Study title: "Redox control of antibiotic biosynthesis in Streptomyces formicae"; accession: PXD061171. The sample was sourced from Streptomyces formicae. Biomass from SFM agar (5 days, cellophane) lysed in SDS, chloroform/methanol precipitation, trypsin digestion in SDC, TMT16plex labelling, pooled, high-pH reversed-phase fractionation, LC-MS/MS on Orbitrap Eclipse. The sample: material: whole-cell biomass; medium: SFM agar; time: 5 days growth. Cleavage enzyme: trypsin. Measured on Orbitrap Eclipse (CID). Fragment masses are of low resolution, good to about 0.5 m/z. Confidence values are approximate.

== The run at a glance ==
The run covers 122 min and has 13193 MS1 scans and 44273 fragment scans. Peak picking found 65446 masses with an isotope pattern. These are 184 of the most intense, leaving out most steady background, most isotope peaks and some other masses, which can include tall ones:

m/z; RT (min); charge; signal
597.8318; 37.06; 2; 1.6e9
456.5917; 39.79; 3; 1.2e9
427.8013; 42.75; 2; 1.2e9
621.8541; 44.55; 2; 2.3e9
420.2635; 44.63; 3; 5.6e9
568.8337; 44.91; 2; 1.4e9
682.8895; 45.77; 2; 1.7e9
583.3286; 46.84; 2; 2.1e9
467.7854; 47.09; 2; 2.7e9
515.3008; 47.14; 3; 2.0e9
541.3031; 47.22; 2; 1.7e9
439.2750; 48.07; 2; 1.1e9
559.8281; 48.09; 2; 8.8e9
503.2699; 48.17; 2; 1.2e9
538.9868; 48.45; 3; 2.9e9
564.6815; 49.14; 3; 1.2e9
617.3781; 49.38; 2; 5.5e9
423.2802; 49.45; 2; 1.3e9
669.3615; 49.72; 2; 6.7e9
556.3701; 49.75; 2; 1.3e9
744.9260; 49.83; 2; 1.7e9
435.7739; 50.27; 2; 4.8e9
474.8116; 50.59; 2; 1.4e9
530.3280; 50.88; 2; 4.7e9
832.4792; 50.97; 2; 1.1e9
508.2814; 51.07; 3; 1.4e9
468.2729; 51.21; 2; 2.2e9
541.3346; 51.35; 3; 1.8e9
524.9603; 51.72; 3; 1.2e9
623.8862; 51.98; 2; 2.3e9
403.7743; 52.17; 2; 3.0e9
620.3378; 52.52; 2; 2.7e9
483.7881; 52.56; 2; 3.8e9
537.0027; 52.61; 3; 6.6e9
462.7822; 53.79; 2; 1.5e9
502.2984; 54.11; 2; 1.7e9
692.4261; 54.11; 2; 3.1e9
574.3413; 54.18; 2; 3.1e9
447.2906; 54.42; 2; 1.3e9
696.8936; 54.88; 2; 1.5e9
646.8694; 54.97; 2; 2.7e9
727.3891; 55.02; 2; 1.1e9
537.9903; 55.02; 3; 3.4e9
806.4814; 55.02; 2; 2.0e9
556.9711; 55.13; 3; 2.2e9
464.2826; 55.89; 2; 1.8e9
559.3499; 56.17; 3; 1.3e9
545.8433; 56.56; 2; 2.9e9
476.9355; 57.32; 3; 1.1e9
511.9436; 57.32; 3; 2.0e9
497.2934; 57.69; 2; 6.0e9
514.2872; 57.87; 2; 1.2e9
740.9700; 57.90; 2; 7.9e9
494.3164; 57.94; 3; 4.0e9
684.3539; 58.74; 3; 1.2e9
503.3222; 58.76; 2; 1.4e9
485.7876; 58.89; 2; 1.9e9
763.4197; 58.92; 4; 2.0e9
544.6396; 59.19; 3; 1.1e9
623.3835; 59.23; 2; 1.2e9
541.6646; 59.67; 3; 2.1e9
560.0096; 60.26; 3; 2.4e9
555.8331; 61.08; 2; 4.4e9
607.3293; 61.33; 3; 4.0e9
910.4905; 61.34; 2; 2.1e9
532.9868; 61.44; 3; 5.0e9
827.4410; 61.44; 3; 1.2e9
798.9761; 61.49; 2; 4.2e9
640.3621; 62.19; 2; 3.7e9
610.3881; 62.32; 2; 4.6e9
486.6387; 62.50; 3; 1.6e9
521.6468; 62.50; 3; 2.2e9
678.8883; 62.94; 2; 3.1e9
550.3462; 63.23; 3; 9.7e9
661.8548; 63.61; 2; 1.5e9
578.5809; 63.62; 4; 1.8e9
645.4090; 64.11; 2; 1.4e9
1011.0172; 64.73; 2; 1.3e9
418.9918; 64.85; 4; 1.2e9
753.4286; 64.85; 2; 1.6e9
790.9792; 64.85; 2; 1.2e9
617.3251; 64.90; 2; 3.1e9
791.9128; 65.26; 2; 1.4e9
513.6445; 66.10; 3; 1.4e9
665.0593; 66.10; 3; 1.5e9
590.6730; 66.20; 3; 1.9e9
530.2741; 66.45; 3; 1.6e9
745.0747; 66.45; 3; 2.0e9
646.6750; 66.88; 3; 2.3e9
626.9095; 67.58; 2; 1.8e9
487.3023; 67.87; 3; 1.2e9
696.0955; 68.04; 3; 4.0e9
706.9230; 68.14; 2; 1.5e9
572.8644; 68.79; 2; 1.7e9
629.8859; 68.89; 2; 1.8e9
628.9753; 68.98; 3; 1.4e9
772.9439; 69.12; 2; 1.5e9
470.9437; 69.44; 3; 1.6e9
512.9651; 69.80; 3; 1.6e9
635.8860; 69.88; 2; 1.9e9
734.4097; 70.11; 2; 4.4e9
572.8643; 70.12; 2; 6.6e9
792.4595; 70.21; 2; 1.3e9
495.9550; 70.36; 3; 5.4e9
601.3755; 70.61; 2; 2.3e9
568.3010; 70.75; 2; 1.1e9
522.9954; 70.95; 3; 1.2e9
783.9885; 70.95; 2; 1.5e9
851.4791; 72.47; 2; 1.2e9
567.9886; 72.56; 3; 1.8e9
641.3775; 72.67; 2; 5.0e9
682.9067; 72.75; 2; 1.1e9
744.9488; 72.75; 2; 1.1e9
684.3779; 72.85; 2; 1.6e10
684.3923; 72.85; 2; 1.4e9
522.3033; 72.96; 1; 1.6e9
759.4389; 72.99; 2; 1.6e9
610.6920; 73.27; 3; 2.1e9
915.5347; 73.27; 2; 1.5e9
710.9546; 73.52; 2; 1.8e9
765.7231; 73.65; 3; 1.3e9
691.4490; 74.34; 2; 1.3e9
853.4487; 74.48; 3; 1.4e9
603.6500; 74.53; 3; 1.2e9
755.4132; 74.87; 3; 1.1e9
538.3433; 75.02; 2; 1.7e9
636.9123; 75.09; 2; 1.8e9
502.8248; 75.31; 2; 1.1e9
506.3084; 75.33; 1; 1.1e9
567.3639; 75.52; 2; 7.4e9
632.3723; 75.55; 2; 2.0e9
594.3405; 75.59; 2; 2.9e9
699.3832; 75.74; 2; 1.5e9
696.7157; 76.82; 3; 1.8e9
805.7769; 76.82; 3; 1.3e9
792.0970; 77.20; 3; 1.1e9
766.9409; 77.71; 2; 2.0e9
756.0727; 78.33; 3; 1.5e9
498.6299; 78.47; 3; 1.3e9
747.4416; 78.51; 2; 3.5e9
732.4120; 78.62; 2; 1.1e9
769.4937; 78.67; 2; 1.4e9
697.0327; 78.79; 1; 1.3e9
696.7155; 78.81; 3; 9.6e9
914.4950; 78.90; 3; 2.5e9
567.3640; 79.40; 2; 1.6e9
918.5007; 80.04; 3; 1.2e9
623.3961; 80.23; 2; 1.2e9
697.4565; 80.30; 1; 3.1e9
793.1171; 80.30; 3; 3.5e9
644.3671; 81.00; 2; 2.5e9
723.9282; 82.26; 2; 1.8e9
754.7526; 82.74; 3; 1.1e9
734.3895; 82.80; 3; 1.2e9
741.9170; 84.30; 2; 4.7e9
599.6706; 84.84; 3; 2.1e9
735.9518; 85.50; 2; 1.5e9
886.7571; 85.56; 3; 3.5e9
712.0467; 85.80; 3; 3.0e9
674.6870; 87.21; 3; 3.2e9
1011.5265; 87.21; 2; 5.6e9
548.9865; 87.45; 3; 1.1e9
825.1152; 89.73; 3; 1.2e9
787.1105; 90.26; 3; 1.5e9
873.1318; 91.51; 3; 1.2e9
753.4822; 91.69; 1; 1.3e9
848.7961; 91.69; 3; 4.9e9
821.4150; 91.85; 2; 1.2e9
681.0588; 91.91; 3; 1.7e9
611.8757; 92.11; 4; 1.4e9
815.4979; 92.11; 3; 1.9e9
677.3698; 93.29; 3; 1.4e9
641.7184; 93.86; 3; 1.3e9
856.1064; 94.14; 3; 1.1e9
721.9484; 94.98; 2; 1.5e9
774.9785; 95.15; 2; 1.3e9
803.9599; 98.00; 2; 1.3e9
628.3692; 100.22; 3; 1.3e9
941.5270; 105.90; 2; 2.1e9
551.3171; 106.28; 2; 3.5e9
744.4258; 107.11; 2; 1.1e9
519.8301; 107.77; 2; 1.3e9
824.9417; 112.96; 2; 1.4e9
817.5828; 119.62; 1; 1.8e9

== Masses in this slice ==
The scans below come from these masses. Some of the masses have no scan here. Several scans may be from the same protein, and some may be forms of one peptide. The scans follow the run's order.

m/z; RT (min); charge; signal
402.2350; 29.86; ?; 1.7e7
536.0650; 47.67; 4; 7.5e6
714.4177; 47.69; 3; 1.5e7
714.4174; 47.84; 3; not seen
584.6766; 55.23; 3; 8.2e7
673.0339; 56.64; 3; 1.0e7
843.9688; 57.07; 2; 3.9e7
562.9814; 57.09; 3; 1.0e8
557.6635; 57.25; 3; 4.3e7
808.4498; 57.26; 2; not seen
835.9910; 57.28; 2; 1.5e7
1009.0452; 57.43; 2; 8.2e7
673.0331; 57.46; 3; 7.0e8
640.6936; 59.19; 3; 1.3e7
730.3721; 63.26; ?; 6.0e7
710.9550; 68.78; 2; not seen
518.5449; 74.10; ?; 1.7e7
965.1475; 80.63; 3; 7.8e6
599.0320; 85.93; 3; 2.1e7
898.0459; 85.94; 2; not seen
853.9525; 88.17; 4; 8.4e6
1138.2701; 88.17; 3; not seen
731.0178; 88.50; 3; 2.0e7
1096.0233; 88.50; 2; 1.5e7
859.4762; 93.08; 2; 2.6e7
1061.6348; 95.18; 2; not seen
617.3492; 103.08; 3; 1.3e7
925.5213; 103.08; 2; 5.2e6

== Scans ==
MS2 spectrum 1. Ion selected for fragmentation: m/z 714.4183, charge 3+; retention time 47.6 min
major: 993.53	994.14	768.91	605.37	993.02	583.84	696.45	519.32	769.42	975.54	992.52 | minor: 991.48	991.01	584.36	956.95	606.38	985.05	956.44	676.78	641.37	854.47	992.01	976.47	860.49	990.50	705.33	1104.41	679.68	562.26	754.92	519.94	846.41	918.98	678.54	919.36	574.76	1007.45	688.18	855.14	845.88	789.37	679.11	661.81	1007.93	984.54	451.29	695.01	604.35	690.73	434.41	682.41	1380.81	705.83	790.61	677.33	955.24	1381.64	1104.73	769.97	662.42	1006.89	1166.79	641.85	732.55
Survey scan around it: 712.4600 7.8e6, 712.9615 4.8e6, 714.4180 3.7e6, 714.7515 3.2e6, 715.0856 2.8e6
Candidates, best first: {"(tmtpro)-EQQVADEK(tmtpro)PGK(tmtpro)": "confident"}
From: Ribose ABC transporter, periplasmic ribose-binding protein RbsB (KY5_6928, A0A291QKB2)
Annotated peaks:
451.29: y1 +K(tmtpro)
605.37: y3 +PG
519.32: y4²⁺ +K(tmtpro)
1166.79: y5 +E
583.84: y5²⁺
641.37: y6²⁺ +D
854.47: y10²⁺
562.26: b2 +(tmtpro)-EQ
789.37: b4 +QV
860.49: b5 +A
975.54: b6 +D
1104.41: b7 +E
768.91: b8²⁺ +K(tmtpro)
662.42: a3
606.38: y3 isotope
976.47: b6 isotope

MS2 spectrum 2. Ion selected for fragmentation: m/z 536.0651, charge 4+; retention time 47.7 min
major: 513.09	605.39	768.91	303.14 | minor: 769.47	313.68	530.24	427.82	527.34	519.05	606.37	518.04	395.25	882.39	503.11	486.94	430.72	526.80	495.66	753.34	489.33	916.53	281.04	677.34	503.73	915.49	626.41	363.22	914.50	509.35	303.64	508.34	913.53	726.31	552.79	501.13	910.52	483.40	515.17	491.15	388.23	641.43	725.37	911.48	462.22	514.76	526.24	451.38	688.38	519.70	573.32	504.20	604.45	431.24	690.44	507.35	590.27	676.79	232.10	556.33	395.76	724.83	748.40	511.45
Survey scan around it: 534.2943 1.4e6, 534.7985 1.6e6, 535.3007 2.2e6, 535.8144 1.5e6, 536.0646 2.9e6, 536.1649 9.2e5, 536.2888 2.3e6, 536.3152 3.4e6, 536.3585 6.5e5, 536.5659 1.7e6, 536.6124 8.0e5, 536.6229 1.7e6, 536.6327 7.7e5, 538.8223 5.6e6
Same neutral mass as scan 1, in a different charge state and at about the same time. The peaks in common include that scan's b8²⁺, y1 and y3.
Candidates, best first: {"(tmtpro)-EQQVADEK(tmtpro)PGK(tmtpro)": "confident"}
From: Ribose ABC transporter, periplasmic ribose-binding protein RbsB (KY5_6928, A0A291QKB2)
Annotated peaks:
451.38: y1 +K(tmtpro)
508.34: y2 +G
605.39: y3 +P
303.14: y3²⁺
527.34: y9³⁺
690.44: b3 +(tmtpro)-EQQ
768.91: b8²⁺
606.37: y3 isotope

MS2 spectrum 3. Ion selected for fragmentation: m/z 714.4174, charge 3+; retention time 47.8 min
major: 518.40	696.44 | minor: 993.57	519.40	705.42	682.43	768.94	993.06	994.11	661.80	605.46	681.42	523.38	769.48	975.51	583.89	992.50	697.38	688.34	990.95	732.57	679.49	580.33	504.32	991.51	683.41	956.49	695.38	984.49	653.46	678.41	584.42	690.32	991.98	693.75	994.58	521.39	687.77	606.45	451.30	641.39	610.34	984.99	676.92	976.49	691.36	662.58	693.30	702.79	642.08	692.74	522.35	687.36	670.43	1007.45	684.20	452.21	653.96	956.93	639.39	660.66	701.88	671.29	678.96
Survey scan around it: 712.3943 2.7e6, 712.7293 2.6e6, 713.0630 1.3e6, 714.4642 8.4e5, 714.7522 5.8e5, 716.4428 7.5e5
Same precursor as scan 1 and at about the same time. Recurring here: scan 1's b6, b8²⁺, y3 and y5²⁺.
Candidates, best first: {"(tmtpro)-EQQVADEK(tmtpro)PGK(tmtpro)": "fairly confident"}
From: Ribose ABC transporter, periplasmic ribose-binding protein RbsB (KY5_6928, A0A291QKB2)
Annotated peaks:
605.46: y3 +PGK(tmtpro)
583.89: y5²⁺ +EK(tmtpro)
975.51: b6
768.94: b8²⁺ +EK(tmtpro)
606.45: y3 isotope
976.49: b6 isotope

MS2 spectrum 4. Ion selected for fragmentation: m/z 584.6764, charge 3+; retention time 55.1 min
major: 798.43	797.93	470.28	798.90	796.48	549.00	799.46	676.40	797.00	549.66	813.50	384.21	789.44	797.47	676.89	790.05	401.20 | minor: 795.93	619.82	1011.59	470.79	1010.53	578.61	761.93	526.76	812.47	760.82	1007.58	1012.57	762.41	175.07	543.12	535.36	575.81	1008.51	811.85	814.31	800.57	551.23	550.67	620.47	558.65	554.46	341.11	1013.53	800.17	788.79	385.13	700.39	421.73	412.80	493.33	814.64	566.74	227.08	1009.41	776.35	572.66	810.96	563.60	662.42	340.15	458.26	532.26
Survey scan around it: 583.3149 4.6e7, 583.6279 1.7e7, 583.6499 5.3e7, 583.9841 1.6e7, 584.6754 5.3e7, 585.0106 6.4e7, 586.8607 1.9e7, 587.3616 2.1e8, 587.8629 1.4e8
Candidates, best first: {"(tmtpro)-SK(tmtpro)DLDAIPER": "confident"}
From: Probable cytochrome c oxidase subunit 2 (KY5_2141c, A0A291Q615)
Annotated peaks:
175.07: y1 +R
401.20: y3 +PE
700.39: y6 +DAI
813.50: y7 +L
412.80: b2²⁺ +(tmtpro)-SK(tmtpro)
470.28: b3²⁺ +D
526.76: b4²⁺ +L
619.82: b6²⁺ +DA
676.40: b7²⁺ +I
789.44: b9²⁺ +PE
796.48: a2
814.31: y7 isotope

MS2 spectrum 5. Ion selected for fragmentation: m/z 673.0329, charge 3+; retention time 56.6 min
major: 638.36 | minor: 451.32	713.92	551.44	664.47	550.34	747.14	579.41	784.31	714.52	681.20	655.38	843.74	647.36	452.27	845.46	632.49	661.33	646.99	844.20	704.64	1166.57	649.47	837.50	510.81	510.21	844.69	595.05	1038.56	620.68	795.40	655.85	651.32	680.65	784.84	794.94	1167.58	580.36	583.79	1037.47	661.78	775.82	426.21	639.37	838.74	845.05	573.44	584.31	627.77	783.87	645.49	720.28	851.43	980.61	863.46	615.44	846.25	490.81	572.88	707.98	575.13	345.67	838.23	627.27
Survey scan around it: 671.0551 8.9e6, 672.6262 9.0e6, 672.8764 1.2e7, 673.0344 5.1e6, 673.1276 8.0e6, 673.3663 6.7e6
Candidates, best first: {"(tmtpro)-QAADFTVESGQQK(tmtpro)": "confident"}
From: Ribose ABC transporter, periplasmic ribose-binding protein RbsB (KY5_6928, A0A291QKB2)
Annotated peaks:
451.32: y1 +K(tmtpro)
579.41: y2 +Q
851.43: y5 +SGQ
980.61: y6 +E
664.47: y9²⁺ +FTV
837.50: b5
1037.47: b7 +TV
1166.57: b8 +E
452.27: y1 isotope
580.36: y2 isotope
1167.58: b8 isotope

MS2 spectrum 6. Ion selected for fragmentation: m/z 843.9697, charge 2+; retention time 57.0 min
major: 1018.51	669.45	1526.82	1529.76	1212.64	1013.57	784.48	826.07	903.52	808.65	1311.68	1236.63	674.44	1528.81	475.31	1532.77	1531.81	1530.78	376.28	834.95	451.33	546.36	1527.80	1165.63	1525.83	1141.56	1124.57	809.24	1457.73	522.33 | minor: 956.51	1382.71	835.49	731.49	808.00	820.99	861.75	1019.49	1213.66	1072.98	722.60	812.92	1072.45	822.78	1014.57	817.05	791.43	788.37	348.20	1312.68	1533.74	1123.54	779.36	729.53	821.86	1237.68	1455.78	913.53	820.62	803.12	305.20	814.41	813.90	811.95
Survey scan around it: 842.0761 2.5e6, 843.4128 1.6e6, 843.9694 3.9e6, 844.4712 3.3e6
Candidates, best first: {"(tmtpro)-AVAQGGDDFAK(tmtpro)": "confident"}
From: Iron(III) dicitrate transport system, periplasmic iron-binding protein FecB (KY5_2361c, A0A291Q6N9)
Annotated peaks:
451.33: y1 +K(tmtpro)
522.33: y2 +A
669.45: y3 +F
784.48: y4 +D
956.51: y6 +GD
1013.57: y7 +G
1141.56: y8 +Q
1212.64: y9 +A
1311.68: y10 +V
376.28: b1 +(tmtpro)-A
475.31: b2 +V
546.36: b3 +A
674.44: b4 +Q
731.49: b5 +G
788.37: b6 +G
903.52: b7 +D
1018.51: b8 +D
1165.63: b9 +F
1236.63: b10 +A
1123.54: y8-H2O
1124.57: y8-NH3
348.20: a1
834.95: prec-H2O²⁺
1014.57: y7 isotope
1019.49: b8 isotope
1213.66: y9 isotope
1237.68: b10 isotope
1312.68: y10 isotope

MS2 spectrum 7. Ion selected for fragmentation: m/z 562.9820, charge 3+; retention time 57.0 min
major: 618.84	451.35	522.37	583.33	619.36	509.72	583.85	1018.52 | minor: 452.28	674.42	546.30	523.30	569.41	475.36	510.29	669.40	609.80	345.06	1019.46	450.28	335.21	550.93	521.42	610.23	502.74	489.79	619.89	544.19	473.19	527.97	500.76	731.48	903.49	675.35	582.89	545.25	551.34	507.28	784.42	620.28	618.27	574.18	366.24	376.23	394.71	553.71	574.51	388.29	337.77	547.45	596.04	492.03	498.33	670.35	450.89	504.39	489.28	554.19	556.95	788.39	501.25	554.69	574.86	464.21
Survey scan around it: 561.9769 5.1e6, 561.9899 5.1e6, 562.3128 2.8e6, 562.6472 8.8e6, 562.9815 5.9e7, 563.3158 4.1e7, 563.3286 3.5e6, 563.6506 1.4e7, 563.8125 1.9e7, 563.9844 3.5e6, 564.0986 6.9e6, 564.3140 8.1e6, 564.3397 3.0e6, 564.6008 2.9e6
Same neutral mass as scan 6, at another charge and at about the same time. The peaks in common include that scan's b4, b5, b7, b8, y1, y2, y3 and y4.
Candidates, best first: {"(tmtpro)-AVAQGGDDFAK(tmtpro)": "confident"}
From: Iron(III) dicitrate transport system, periplasmic iron-binding protein FecB (KY5_2361c, A0A291Q6N9)
Annotated peaks:
451.35: y1 +K(tmtpro)
522.37: y2 +A
669.40: y3 +F
335.21: y3²⁺
784.42: y4 +D
450.28: y5²⁺ +D
507.28: y7²⁺ +GG
376.23: b1 +(tmtpro)-A
475.36: b2 +V
546.30: b3 +A
674.42: b4 +Q
731.48: b5 +G
366.24: b5²⁺
394.71: b6²⁺ +G
903.49: b7 +D
1018.52: b8 +D
509.72: b8²⁺
583.33: b9²⁺ +F
618.84: b10²⁺ +A
523.30: y2 isotope
547.45: b3 isotope
670.35: y3 isotope
675.35: b4 isotope
1019.46: b8 isotope

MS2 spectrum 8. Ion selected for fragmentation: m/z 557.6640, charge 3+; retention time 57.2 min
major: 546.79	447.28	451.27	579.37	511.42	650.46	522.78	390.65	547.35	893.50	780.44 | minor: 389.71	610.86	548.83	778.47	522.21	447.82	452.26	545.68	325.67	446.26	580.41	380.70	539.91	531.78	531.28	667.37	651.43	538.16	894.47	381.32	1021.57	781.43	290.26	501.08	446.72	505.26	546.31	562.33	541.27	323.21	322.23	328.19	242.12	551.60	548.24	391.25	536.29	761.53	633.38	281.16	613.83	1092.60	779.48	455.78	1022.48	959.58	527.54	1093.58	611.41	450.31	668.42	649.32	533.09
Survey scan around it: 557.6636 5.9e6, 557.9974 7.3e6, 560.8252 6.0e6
Candidates, best first: {"(tmtpro)-M(ox)SQLLQAQK(tmtpro)": "confident"}
From: Ribose ABC transporter, periplasmic ribose-binding protein RbsB (KY5_6928, A0A291QKB2)
Annotated peaks:
451.27: y1 +K(tmtpro)
579.37: y2 +Q
650.46: y3 +A
325.67: y3²⁺
778.47: y4 +Q
389.71: y4²⁺
446.26: y5²⁺ +L
667.37: b3 +(tmtpro)-M(ox)SQ
780.44: b4 +L
390.65: b4²⁺
893.50: b5 +L
447.28: b5²⁺
1021.57: b6 +Q
511.42: b6²⁺
1092.60: b7 +A
546.79: b7²⁺
562.33: y2-NH3
633.38: y3-NH3
522.21: b2-NH3
649.32: b3-H2O
610.86: b8²⁺ or y8²⁺
580.41: y2 isotope
651.43: y3 isotope
668.42: b3 isotope
779.48: y4 isotope
781.43: b4 isotope
894.47: b5 isotope
1022.48: b6 isotope
1093.58: b7 isotope

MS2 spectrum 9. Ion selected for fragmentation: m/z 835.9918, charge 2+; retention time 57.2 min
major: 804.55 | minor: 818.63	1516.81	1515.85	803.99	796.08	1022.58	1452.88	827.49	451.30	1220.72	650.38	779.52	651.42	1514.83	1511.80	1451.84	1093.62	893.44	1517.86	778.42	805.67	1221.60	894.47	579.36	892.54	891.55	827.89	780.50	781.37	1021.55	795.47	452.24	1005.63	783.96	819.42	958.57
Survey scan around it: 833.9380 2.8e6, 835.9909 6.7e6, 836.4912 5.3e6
The same neutral mass as scan 8, in a different charge state and at about the same time. The peaks in common include that scan's b5, b6, y1 and y2.
Candidates, best first: {"(tmtpro)-M(ox)SQLLQAQK(tmtpro)": "fairly confident"}
From: Ribose ABC transporter, periplasmic ribose-binding protein RbsB (KY5_6928, A0A291QKB2)
Annotated peaks:
451.30: y1 +K(tmtpro)
579.36: y2 +Q
893.44: b5
1021.55: b6 +Q
1220.72: b8 +AQ
1221.60: b8 isotope

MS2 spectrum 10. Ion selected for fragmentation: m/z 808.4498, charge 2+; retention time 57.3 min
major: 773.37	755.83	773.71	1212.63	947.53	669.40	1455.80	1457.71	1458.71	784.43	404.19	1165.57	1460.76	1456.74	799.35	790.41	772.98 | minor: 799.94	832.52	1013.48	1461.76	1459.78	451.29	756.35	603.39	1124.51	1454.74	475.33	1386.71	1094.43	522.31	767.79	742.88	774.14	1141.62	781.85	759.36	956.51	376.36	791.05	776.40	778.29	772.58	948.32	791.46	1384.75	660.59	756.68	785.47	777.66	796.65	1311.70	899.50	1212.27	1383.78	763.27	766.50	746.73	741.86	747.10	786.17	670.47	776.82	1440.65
Against scan 7, this peptide measures about 71.04 Da lighter. The peaks in common include scan 7's y1, y2, y3 and y4. Shifted by that mass: that scan's b2 to 404.19 (b1 here), b3 to 475.33 (b2 here), b4 to 603.39 (b3 here), b7 to 832.52 (b6 here), b8 to 947.53 (b7 here).
Candidates, best first: {"(tmtpro)-VAQGGDDFAK(tmtpro)": "confident"}
From: Iron(III) dicitrate transport system, periplasmic iron-binding protein FecB (KY5_2361c, A0A291Q6N9)
Annotated peaks:
451.29: y1 +K(tmtpro)
522.31: y2 +A
669.40: y3 +F
784.43: y4 +D
899.50: y5 +D
956.51: y6 +G
1013.48: y7 +G
1141.62: y8 +Q
1212.63: y9 +A
404.19: b1 +(tmtpro)-V
475.33: b2 +A
603.39: b3 +Q
832.52: b6 +GGD
947.53: b7 +D
1094.43: b8 +F
1165.57: b9 +A
766.50: y4-H2O
1124.51: y8-NH3
376.36: a1
799.35: prec-H2O²⁺
670.47: y3 isotope
785.47: y4 isotope

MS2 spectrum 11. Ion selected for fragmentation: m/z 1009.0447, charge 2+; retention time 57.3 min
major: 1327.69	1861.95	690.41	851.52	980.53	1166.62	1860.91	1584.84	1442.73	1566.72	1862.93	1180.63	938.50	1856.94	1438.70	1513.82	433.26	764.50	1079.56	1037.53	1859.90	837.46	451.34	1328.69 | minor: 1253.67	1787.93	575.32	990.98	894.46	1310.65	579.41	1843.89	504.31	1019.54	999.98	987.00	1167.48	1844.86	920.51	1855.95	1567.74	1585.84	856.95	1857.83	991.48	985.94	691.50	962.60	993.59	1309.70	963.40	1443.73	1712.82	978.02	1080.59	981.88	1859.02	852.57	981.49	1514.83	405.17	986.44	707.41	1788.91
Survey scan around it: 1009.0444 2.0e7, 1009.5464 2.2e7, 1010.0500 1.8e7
Same neutral mass as scan 5, in a different charge state. The peaks in common include that scan's b5, b7, b8, y1, y2, y5 and y6.
Candidates, best first: {"(tmtpro)-QAADFTVESGQQK(tmtpro)": "confident"}
From: Ribose ABC transporter, periplasmic ribose-binding protein RbsB (KY5_6928, A0A291QKB2)
Annotated peaks:
451.34: y1 +K(tmtpro)
579.41: y2 +Q
707.41: y3 +Q
764.50: y4 +G
851.52: y5 +S
980.53: y6 +E
1079.56: y7 +V
1180.63: y8 +T
1327.69: y9 +F
1442.73: y10 +D
1513.82: y11 +A
1584.84: y12 +A
433.26: b1 +(tmtpro)-Q
504.31: b2 +A
575.32: b3 +A
690.41: b4 +D
837.46: b5 +F
938.50: b6 +T
1037.53: b7 +V
1166.62: b8 +E
1253.67: b9 +S
1310.65: b10 +G
1438.70: b11 +Q
1566.72: b12 +Q
962.60: y6-H2O
1309.70: y9-H2O
920.51: b6-H2O
1019.54: b7-H2O
405.17: a1
999.98: prec-H2O²⁺
691.50: b4 isotope
852.57: y5 isotope
981.49: y6 isotope
1080.59: y7 isotope
1167.48: b8 isotope
1328.69: y9 isotope
1443.73: y10 isotope
1514.83: y11 isotope
1567.74: b12 isotope
1585.84: y12 isotope

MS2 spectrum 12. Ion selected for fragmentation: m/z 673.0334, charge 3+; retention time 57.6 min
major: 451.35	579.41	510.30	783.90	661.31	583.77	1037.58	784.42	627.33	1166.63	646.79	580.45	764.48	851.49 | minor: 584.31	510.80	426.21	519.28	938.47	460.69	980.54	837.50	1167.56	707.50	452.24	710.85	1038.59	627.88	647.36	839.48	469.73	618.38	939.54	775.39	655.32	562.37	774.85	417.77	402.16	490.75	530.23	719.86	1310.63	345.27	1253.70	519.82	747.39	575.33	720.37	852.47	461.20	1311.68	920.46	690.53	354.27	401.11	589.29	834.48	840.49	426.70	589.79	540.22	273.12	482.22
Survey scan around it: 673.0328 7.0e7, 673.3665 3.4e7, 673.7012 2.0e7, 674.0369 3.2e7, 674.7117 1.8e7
The same precursor as scan 5. The peaks in common include that scan's b5, b7, b8, y1, y2, y5 and y6.
Candidates, best first: {"(tmtpro)-QAADFTVESGQQK(tmtpro)": "confident"}
From: Ribose ABC transporter, periplasmic ribose-binding protein RbsB (KY5_6928, A0A291QKB2)
Annotated peaks:
451.35: y1 +K(tmtpro)
579.41: y2 +Q
707.50: y3 +Q
354.27: y3²⁺
764.48: y4 +G
851.49: y5 +S
426.21: y5²⁺
980.54: y6 +E
490.75: y6²⁺
540.22: y7²⁺ +V
575.33: b3 +(tmtpro)-QAA
837.50: b5 +DF
938.47: b6 +T
469.73: b6²⁺
1037.58: b7 +V
519.28: b7²⁺
1166.63: b8 +E
583.77: b8²⁺
1253.70: b9 +S
627.33: b9²⁺
1310.63: b10 +G
719.86: b11²⁺ +Q
783.90: b12²⁺ +Q
562.37: y2-NH3
747.39: y4-NH3
834.48: y5-NH3
920.46: b6-H2O
460.69: b6-H2O²⁺
510.30: b7-H2O²⁺
618.38: b9-H2O²⁺
646.79: b10-H2O²⁺
710.85: b11-H2O²⁺
774.85: b12-H2O²⁺
452.24: y1 isotope
580.45: y2 isotope
852.47: y5 isotope
939.54: b6 isotope
1038.59: b7 isotope
1167.56: b8 isotope
1311.68: b10 isotope

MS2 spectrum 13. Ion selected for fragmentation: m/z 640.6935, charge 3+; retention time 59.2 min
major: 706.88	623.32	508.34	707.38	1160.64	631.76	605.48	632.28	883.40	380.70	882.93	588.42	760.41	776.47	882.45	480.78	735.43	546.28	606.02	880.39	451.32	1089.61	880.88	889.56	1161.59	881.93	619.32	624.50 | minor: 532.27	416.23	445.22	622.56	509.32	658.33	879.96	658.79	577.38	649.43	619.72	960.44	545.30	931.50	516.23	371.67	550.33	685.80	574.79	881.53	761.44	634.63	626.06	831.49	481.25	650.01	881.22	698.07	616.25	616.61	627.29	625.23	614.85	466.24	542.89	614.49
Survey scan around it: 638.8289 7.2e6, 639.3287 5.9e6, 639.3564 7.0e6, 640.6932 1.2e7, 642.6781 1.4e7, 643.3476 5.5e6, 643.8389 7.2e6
Candidates, best first: {"(tmtpro)-ALGTEIAEAHDGK(tmtpro)": "confident"}
From: Iron(III) dicitrate transport system, periplasmic iron-binding protein FecB (KY5_2361c, A0A291Q6N9)
Annotated peaks:
451.32: y1 +K(tmtpro)
508.34: y2 +G
623.32: y3 +D
760.41: y4 +H
380.70: y4²⁺
831.49: y5 +A
416.23: y5²⁺
516.23: y7²⁺ +AE
546.28: b3 +(tmtpro)-ALG
776.47: b5 +TE
889.56: b6 +I
445.22: b6²⁺
1089.61: b8 +AE
545.30: b8²⁺
1160.64: b9 +A
649.43: b10²⁺ +H
706.88: b11²⁺ +D
735.43: b12²⁺ +G
480.78: y6²⁺ or b7²⁺
960.44: y6 or b7
509.32: y2 isotope
624.50: y3 isotope
761.44: y4 isotope
1161.59: b9 isotope

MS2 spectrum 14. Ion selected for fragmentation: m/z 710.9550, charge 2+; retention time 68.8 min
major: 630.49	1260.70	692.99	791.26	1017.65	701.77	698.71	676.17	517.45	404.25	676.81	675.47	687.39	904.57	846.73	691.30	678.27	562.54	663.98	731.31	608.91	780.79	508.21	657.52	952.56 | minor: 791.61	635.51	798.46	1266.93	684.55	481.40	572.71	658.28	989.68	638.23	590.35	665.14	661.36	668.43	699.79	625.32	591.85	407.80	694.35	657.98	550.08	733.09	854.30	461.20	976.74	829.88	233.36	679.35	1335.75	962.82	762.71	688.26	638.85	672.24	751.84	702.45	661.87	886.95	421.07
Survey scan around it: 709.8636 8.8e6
Candidates, best first: {"(tmtpro)-VILPADGK(tmtpro)": "confident"}
From: Ribose ABC transporter, periplasmic ribose-binding protein RbsB (KY5_6928, A0A291QKB2)
Annotated peaks:
508.21: y2 +GK(tmtpro)
694.35: y4 +AD
791.26: y5 +P
904.57: y6 +L
1017.65: y7 +I
404.25: b1 +(tmtpro)-V
517.45: b2 +I
630.49: b3 +L
798.46: b5 +PA
952.56: b7-H2O
701.77: prec-H2O²⁺

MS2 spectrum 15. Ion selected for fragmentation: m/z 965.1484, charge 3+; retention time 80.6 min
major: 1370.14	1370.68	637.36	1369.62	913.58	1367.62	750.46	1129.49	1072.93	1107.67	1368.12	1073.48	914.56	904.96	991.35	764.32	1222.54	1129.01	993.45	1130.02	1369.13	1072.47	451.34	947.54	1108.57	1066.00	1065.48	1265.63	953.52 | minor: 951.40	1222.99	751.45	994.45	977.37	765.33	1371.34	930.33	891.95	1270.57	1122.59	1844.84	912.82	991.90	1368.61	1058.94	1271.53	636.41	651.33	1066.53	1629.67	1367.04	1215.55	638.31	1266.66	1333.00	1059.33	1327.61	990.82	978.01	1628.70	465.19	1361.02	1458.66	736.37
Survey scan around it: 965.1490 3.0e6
Candidates, best first: {"(tmtpro)-C(cam)WIGGDNYGMGLSAGHYIGEK(tmtpro)": "confident"}
From: Ribose ABC transporter, periplasmic ribose-binding protein RbsB (KY5_6928, A0A291QKB2)
Annotated peaks:
451.34: y1 +K(tmtpro)
637.36: y3 +GE
750.46: y4 +I
913.58: y5 +Y
1107.67: y7 +GH
1265.63: y9 +SA
951.40: y15²⁺
1066.00: y18²⁺ +GGD
1215.55: y20²⁺ +WI
465.19: b1 +(tmtpro)-C(cam)
651.33: b2 +W
764.32: b3 +I
993.45: b6 +GGD
1270.57: b8 +NY
1327.61: b9 +G
1458.66: b10 +M
1628.70: b12 +GL
991.35: b16²⁺
1072.93: b17²⁺ +Y
1129.49: b18²⁺ +I
1222.54: b20²⁺ +GE
736.37: a3
638.31: y3 isotope
751.45: y4 isotope
765.33: b3 isotope
914.56: y5 isotope
994.45: b6 isotope
1108.57: y7 isotope
1266.66: y9 isotope
1271.53: b8 isotope
1629.67: b12 isotope

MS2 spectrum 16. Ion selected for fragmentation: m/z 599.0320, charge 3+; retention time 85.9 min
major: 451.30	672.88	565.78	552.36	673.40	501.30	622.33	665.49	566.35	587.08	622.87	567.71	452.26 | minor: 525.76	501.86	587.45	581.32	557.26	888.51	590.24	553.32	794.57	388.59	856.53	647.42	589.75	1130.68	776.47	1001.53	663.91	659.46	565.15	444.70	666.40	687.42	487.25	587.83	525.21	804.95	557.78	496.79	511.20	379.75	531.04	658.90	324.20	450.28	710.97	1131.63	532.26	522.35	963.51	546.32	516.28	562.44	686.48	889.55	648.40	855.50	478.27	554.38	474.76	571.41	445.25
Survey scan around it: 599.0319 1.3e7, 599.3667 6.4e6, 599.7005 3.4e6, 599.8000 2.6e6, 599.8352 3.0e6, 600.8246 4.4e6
Candidates, best first: {"(tmtpro)-LAGLDNLELTK(tmtpro)": "confident"}
From: Ribose ABC transporter, periplasmic ribose-binding protein RbsB (KY5_6928, A0A291QKB2)
Annotated peaks:
451.30: y1 +K(tmtpro)
552.36: y2 +T
665.49: y3 +L
794.57: y4 +E
546.32: b3 +(tmtpro)-LAG
659.46: b4 +L
888.51: b6 +DN
1001.53: b7 +L
501.30: b7²⁺
1130.68: b8 +E
565.78: b8²⁺
622.33: b9²⁺ +L
672.88: b10²⁺ +T
647.42: y3-H2O
776.47: y4-H2O
663.91: b10-H2O²⁺
452.26: y1 isotope
553.32: y2 isotope
666.40: y3 isotope
1131.63: b8 isotope

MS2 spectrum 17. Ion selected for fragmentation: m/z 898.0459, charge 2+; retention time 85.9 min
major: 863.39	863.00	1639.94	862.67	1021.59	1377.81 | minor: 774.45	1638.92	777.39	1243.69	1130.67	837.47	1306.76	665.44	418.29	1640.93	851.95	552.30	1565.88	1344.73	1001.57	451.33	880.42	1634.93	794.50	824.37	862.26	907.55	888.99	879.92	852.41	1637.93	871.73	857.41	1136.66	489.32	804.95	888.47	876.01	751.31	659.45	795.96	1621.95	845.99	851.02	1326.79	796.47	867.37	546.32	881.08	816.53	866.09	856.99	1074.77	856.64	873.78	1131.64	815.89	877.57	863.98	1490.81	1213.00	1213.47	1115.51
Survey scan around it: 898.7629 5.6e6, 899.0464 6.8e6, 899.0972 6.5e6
Same neutral mass as scan 16, in a different charge state and at about the same time. Recurring here: scan 16's b4, b6, b7, b8, y1, y2, y3 and y4.
Candidates, best first: {"(tmtpro)-LAGLDNLELTK(tmtpro)": "confident"}
From: Ribose ABC transporter, periplasmic ribose-binding protein RbsB (KY5_6928, A0A291QKB2)
Annotated peaks:
451.33: y1 +K(tmtpro)
552.30: y2 +T
665.44: y3 +L
794.50: y4 +E
907.55: y5 +L
1021.59: y6 +N
1136.66: y7 +D
1306.76: y9 +GL
1377.81: y10 +A
418.29: b1 +(tmtpro)-L
489.32: b2 +A
546.32: b3 +G
659.45: b4 +L
774.45: b5 +D
888.47: b6 +N
1001.57: b7 +L
1130.67: b8 +E
1243.69: b9 +L
1344.73: b10 +T
777.39: y4-NH3
1326.79: b10-H2O
888.99: prec-H2O²⁺
1131.64: b8 isotope

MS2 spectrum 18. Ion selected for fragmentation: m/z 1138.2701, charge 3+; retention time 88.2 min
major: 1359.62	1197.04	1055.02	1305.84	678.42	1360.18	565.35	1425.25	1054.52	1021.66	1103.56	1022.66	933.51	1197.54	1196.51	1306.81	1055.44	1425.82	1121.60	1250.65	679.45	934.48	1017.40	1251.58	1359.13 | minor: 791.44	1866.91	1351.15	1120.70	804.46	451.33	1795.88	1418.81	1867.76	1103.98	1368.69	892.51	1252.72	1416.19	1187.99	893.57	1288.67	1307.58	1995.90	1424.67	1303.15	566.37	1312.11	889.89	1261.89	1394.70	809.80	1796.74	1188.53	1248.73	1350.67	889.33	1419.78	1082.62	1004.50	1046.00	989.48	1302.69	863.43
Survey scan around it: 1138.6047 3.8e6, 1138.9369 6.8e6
Candidates, best first: {"(tmtpro)-ADVTLESTEGSNDTAAQIGQVETLINK(tmtpro)": "confident"}
From: Ribose ABC transporter, periplasmic ribose-binding protein RbsB (KY5_6928, A0A291QKB2)
Annotated peaks:
451.33: y1 +K(tmtpro)
565.35: y2 +N
678.42: y3 +I
791.44: y4 +L
892.51: y5 +T
1021.66: y6 +E
1120.70: y7 +V
1248.73: y8 +Q
1305.84: y9 +G
1418.81: y10 +I
1197.54: y20²⁺
804.46: b5
933.51: b6 +E
1121.60: b8 +ST
1250.65: b9 +E
1394.70: b11 +GS
1795.88: b15
1866.91: b16 +A
1055.02: b18²⁺ +QI
1196.51: b21²⁺ +GQV
1312.11: b23²⁺ +ET
1424.67: b25²⁺ +LI
1004.50: y6-NH3
1288.67: y9-NH3
1103.56: b8-H2O
889.33: b15-H2O²⁺
1302.69: b23-H2O²⁺
1359.13: b24-H2O²⁺
566.37: y2 isotope
679.45: y3 isotope
934.48: b6 isotope
1022.66: y6 isotope
1251.58: b9 isotope
1306.81: y9 isotope
1419.78: y10 isotope
1796.74: b15 isotope
1867.76: b16 isotope

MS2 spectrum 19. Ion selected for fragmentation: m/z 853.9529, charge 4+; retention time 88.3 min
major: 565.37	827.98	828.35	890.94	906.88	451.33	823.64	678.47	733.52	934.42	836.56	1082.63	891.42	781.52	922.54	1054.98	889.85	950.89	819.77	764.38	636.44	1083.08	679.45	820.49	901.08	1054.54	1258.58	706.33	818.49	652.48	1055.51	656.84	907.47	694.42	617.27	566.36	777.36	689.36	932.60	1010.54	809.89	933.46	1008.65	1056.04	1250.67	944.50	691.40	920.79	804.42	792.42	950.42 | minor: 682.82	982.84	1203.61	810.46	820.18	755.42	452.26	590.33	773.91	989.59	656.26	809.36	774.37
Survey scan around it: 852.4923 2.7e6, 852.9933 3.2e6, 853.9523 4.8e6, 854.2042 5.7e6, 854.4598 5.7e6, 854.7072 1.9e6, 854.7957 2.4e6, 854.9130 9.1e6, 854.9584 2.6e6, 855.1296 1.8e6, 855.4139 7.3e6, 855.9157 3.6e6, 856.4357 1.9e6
The same neutral mass as scan 18, in a different charge state and at about the same time. Recurring here: that scan's b5, b9, b18²⁺, y1, y2 and y3.
Candidates, best first: {"(tmtpro)-ADVTLESTEGSNDTAAQIGQVETLINK(tmtpro)": "fairly confident"}
From: Ribose ABC transporter, periplasmic ribose-binding protein RbsB (KY5_6928, A0A291QKB2)
Annotated peaks:
451.33: y1 +K(tmtpro)
565.37: y2 +N
678.47: y3 +I
1010.54: y16²⁺
590.33: b3 +(tmtpro)-ADV
691.40: b4 +T
804.42: b5 +L
1250.67: b9
934.42: b16²⁺
1054.98: b18²⁺ +QI
1083.08: b19²⁺ +G
452.26: y1 isotope
566.36: y2 isotope
679.45: y3 isotope

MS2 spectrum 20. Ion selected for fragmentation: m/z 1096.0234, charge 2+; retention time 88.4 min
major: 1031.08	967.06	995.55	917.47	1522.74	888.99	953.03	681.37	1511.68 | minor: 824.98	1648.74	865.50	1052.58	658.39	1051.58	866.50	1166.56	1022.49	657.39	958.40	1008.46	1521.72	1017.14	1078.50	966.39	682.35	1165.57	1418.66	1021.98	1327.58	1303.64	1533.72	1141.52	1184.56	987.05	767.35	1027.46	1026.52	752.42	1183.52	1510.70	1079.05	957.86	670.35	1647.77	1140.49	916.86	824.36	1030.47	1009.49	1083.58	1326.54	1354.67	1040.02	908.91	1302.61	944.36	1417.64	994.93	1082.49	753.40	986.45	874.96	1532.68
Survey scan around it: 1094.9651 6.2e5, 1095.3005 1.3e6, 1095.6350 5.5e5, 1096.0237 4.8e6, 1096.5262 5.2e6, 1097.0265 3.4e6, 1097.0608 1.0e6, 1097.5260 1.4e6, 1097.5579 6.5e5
Candidates, best first: {"(tmtpro)-NFDALWNHDDDQGVGAL": "confident"}
From: Ribose ABC transporter, periplasmic ribose-binding protein RbsB (KY5_6928, A0A291QKB2)
Annotated peaks:
1026.52: y10
1140.49: y11 +N
1326.54: y12 +W
1510.70: y14 +AL
681.37: b3 +(tmtpro)-NFD
752.42: b4 +A
865.50: b5 +L
1051.58: b6 +W
1165.57: b7 +N
1302.61: b8 +H
1417.64: b9 +D
1532.68: b10 +D
1647.77: b11 +D
1008.46: y10-H2O
682.35: b3 isotope
753.40: b4 isotope

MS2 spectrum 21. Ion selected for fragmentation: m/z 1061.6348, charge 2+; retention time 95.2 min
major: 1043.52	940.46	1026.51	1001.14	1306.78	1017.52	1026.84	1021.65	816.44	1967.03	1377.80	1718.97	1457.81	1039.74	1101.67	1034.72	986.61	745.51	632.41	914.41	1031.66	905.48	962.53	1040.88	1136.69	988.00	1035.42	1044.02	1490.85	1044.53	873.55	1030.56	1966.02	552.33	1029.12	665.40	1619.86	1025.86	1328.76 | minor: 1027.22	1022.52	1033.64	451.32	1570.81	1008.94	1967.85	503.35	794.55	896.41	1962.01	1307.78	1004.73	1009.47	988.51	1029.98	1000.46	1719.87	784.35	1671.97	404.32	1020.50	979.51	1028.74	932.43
Compared with scan 17, this peptide measures about 327.18 Da heavier. The peaks in common include scan 17's y1, y2, y3, y4, y6, y7, y9 and y10. Shifted by that mass: scan 17's b1 to 745.51 (b4 here), b2 to 816.44 (b5 here), b3 to 873.55 (b6 here), b4 to 986.61 (b7 here), b5 to 1101.67 (b8 here).
Candidates, best first: {"(tmtpro)-VVELAGLDNLELTK(tmtpro)": "confident"}
From: Ribose ABC transporter, periplasmic ribose-binding protein RbsB (KY5_6928, A0A291QKB2)
Annotated peaks:
451.32: y1 +K(tmtpro)
552.33: y2 +T
665.40: y3 +L
794.55: y4 +E
1021.65: y6 +NL
1136.69: y7 +D
1306.78: y9 +GL
1377.80: y10 +A
1490.85: y11 +L
1619.86: y12 +E
1718.97: y13 +V
404.32: b1 +(tmtpro)-V
503.35: b2 +V
632.41: b3 +E
745.51: b4 +L
816.44: b5 +A
873.55: b6 +G
986.61: b7 +L
1101.67: b8 +D
1328.76: b10 +NL
1457.81: b11 +E
1570.81: b12 +L
1671.97: b13 +T
1022.52: y6 isotope
1307.78: y9 isotope
1719.87: y13 isotope

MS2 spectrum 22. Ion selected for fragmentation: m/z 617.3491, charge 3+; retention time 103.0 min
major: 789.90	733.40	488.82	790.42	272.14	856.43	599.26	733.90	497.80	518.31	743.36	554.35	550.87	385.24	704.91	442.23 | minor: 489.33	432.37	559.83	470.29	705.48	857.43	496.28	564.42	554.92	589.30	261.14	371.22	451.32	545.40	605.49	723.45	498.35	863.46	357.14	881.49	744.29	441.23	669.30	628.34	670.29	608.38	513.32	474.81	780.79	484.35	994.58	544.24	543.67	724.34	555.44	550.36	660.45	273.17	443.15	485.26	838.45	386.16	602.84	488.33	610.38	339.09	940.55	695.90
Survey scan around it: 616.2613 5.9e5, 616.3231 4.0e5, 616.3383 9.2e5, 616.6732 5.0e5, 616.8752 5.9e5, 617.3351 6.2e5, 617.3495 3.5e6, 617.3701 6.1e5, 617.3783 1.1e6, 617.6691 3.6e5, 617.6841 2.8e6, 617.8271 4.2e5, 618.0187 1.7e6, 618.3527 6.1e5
Candidates, best first: {"(tmtpro)-ASFIGTILDDAGLPR": "confident"}
From: Iron(III) dicitrate transport system, periplasmic iron-binding protein FecB (KY5_2361c, A0A291Q6N9)
Annotated peaks:
272.14: y2 +PR
385.24: y3 +L
442.23: y4 +G
513.32: y5 +A
628.34: y6 +D
743.36: y7 +D
856.43: y8 +L
564.42: y11²⁺ +GTI
610.38: b3 +(tmtpro)-ASF
723.45: b4 +I
881.49: b6 +GT
994.58: b7 +I
497.80: b7²⁺
554.35: b8²⁺ +L
669.30: b10²⁺ +DD
704.91: b11²⁺ +A
733.40: b12²⁺ +G
789.90: b13²⁺ +L
496.28: y5-NH3
863.46: b6-H2O
488.82: b7-H2O²⁺
545.40: b8-H2O²⁺
602.84: b9-H2O²⁺
660.45: b10-H2O²⁺
695.90: b11-H2O²⁺
386.16: y3 isotope
443.15: y4 isotope
744.29: y7 isotope
857.43: y8 isotope

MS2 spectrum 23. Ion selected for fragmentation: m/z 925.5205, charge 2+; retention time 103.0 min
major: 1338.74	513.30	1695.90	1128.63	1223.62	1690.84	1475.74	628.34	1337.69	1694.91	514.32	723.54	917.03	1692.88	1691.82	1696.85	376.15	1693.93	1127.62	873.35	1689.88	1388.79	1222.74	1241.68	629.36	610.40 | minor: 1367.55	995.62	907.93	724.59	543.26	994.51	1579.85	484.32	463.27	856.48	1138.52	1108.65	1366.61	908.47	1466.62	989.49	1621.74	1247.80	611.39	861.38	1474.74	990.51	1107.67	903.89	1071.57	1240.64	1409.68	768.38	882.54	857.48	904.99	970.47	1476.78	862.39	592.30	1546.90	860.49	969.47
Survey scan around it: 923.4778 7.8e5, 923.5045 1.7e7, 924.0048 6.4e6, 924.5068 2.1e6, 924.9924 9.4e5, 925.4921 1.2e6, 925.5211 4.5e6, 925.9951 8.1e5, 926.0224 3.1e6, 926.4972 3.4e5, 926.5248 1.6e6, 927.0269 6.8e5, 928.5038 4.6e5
Same neutral mass as scan 22, at another charge and at about the same time. Shared peaks include that scan's b3, b4, b7, y5, y6 and y8.
Candidates, best first: {"(tmtpro)-ASFIGTILDDAGLPR": "confident"}
From: Iron(III) dicitrate transport system, periplasmic iron-binding protein FecB (KY5_2361c, A0A291Q6N9)
Annotated peaks:
513.30: y5
628.34: y6 +D
856.48: y8 +LD
969.47: y9 +I
1127.62: y11 +GT
1240.64: y12 +I
1474.74: y14 +SF
376.15: b1 +(tmtpro)-A
463.27: b2 +S
610.40: b3 +F
723.54: b4 +I
994.51: b7 +GTI
1107.67: b8 +L
1222.74: b9 +D
1337.69: b10 +D
1223.62: y12-NH3
592.30: b3-H2O
611.39: b3 isotope
629.36: y6 isotope
724.59: b4 isotope
857.48: y8 isotope

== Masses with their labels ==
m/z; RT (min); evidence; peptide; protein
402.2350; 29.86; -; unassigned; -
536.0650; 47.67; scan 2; (tmtpro)-EQQVADEK(tmtpro)PGK(tmtpro); Ribose ABC transporter, periplasmic ribose-binding protein RbsB (A0A291QKB2)
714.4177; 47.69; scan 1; (tmtpro)-EQQVADEK(tmtpro)PGK(tmtpro); Ribose ABC transporter, periplasmic ribose-binding protein RbsB (A0A291QKB2)
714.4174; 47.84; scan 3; (tmtpro)-EQQVADEK(tmtpro)PGK(tmtpro); Ribose ABC transporter, periplasmic ribose-binding protein RbsB (A0A291QKB2)
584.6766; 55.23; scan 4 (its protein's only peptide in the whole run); (tmtpro)-SK(tmtpro)DLDAIPER; Probable cytochrome c oxidase subunit 2 (A0A291Q615) (rests on one peptide)
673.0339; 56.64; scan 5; (tmtpro)-QAADFTVESGQQK(tmtpro); Ribose ABC transporter, periplasmic ribose-binding protein RbsB (A0A291QKB2)
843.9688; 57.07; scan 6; (tmtpro)-AVAQGGDDFAK(tmtpro); Iron(III) dicitrate transport system, periplasmic iron-binding protein FecB (A0A291Q6N9)
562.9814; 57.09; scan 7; (tmtpro)-AVAQGGDDFAK(tmtpro); Iron(III) dicitrate transport system, periplasmic iron-binding protein FecB (A0A291Q6N9)
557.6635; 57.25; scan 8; (tmtpro)-M(ox)SQLLQAQK(tmtpro); Ribose ABC transporter, periplasmic ribose-binding protein RbsB (A0A291QKB2)
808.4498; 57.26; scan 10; (tmtpro)-VAQGGDDFAK(tmtpro); Iron(III) dicitrate transport system, periplasmic iron-binding protein FecB (A0A291Q6N9)
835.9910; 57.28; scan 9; (tmtpro)-M(ox)SQLLQAQK(tmtpro); Ribose ABC transporter, periplasmic ribose-binding protein RbsB (A0A291QKB2)
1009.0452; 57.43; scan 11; (tmtpro)-QAADFTVESGQQK(tmtpro); Ribose ABC transporter, periplasmic ribose-binding protein RbsB (A0A291QKB2)
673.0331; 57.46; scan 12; (tmtpro)-QAADFTVESGQQK(tmtpro); Ribose ABC transporter, periplasmic ribose-binding protein RbsB (A0A291QKB2)
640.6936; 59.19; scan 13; (tmtpro)-ALGTEIAEAHDGK(tmtpro); Iron(III) dicitrate transport system, periplasmic iron-binding protein FecB (A0A291Q6N9)
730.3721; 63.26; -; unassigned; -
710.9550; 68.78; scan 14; (tmtpro)-VILPADGK(tmtpro); Ribose ABC transporter, periplasmic ribose-binding protein RbsB (A0A291QKB2)
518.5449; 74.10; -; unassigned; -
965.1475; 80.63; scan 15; (tmtpro)-C(cam)WIGGDNYGMGLSAGHYIGEK(tmtpro); Ribose ABC transporter, periplasmic ribose-binding protein RbsB (A0A291QKB2)
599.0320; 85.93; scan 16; (tmtpro)-LAGLDNLELTK(tmtpro); Ribose ABC transporter, periplasmic ribose-binding protein RbsB (A0A291QKB2)
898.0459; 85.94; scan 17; (tmtpro)-LAGLDNLELTK(tmtpro); Ribose ABC transporter, periplasmic ribose-binding protein RbsB (A0A291QKB2)
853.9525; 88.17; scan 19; (tmtpro)-ADVTLESTEGSNDTAAQIGQVETLINK(tmtpro); Ribose ABC transporter, periplasmic ribose-binding protein RbsB (A0A291QKB2)
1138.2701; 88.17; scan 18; (tmtpro)-ADVTLESTEGSNDTAAQIGQVETLINK(tmtpro); Ribose ABC transporter, periplasmic ribose-binding protein RbsB (A0A291QKB2)
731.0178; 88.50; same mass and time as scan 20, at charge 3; (tmtpro)-NFDALWNHDDDQGVGAL; Ribose ABC transporter, periplasmic ribose-binding protein RbsB (A0A291QKB2)
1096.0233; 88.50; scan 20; (tmtpro)-NFDALWNHDDDQGVGAL; Ribose ABC transporter, periplasmic ribose-binding protein RbsB (A0A291QKB2)
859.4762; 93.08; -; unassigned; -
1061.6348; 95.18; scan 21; (tmtpro)-VVELAGLDNLELTK(tmtpro); Ribose ABC transporter, periplasmic ribose-binding protein RbsB (A0A291QKB2)
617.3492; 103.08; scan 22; (tmtpro)-ASFIGTILDDAGLPR; Iron(III) dicitrate transport system, periplasmic iron-binding protein FecB (A0A291Q6N9)
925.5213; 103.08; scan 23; (tmtpro)-ASFIGTILDDAGLPR; Iron(III) dicitrate transport system, periplasmic iron-binding protein FecB (A0A291Q6N9)

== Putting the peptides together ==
- Scans 1, 2, 3, 5, 8, 9, 11, 12, 14, 15, 16, 17, 18, 19, 20 and 21: 9 peptides of Ribose ABC transporter, periplasmic ribose-binding protein RbsB (KY5_6928, A0A291QKB2). These scans cover residues 40-50, 81-107, 113-120, 151-171, 180-193 and 215-253 of its 346 residues.
- Scans 6, 7, 10, 13, 22 and 23: 4 peptides of Iron(III) dicitrate transport system, periplasmic iron-binding protein FecB (KY5_2361c, A0A291Q6N9). These scans cover residues 49-59, 219-231 and 251-265 of its 353 residues.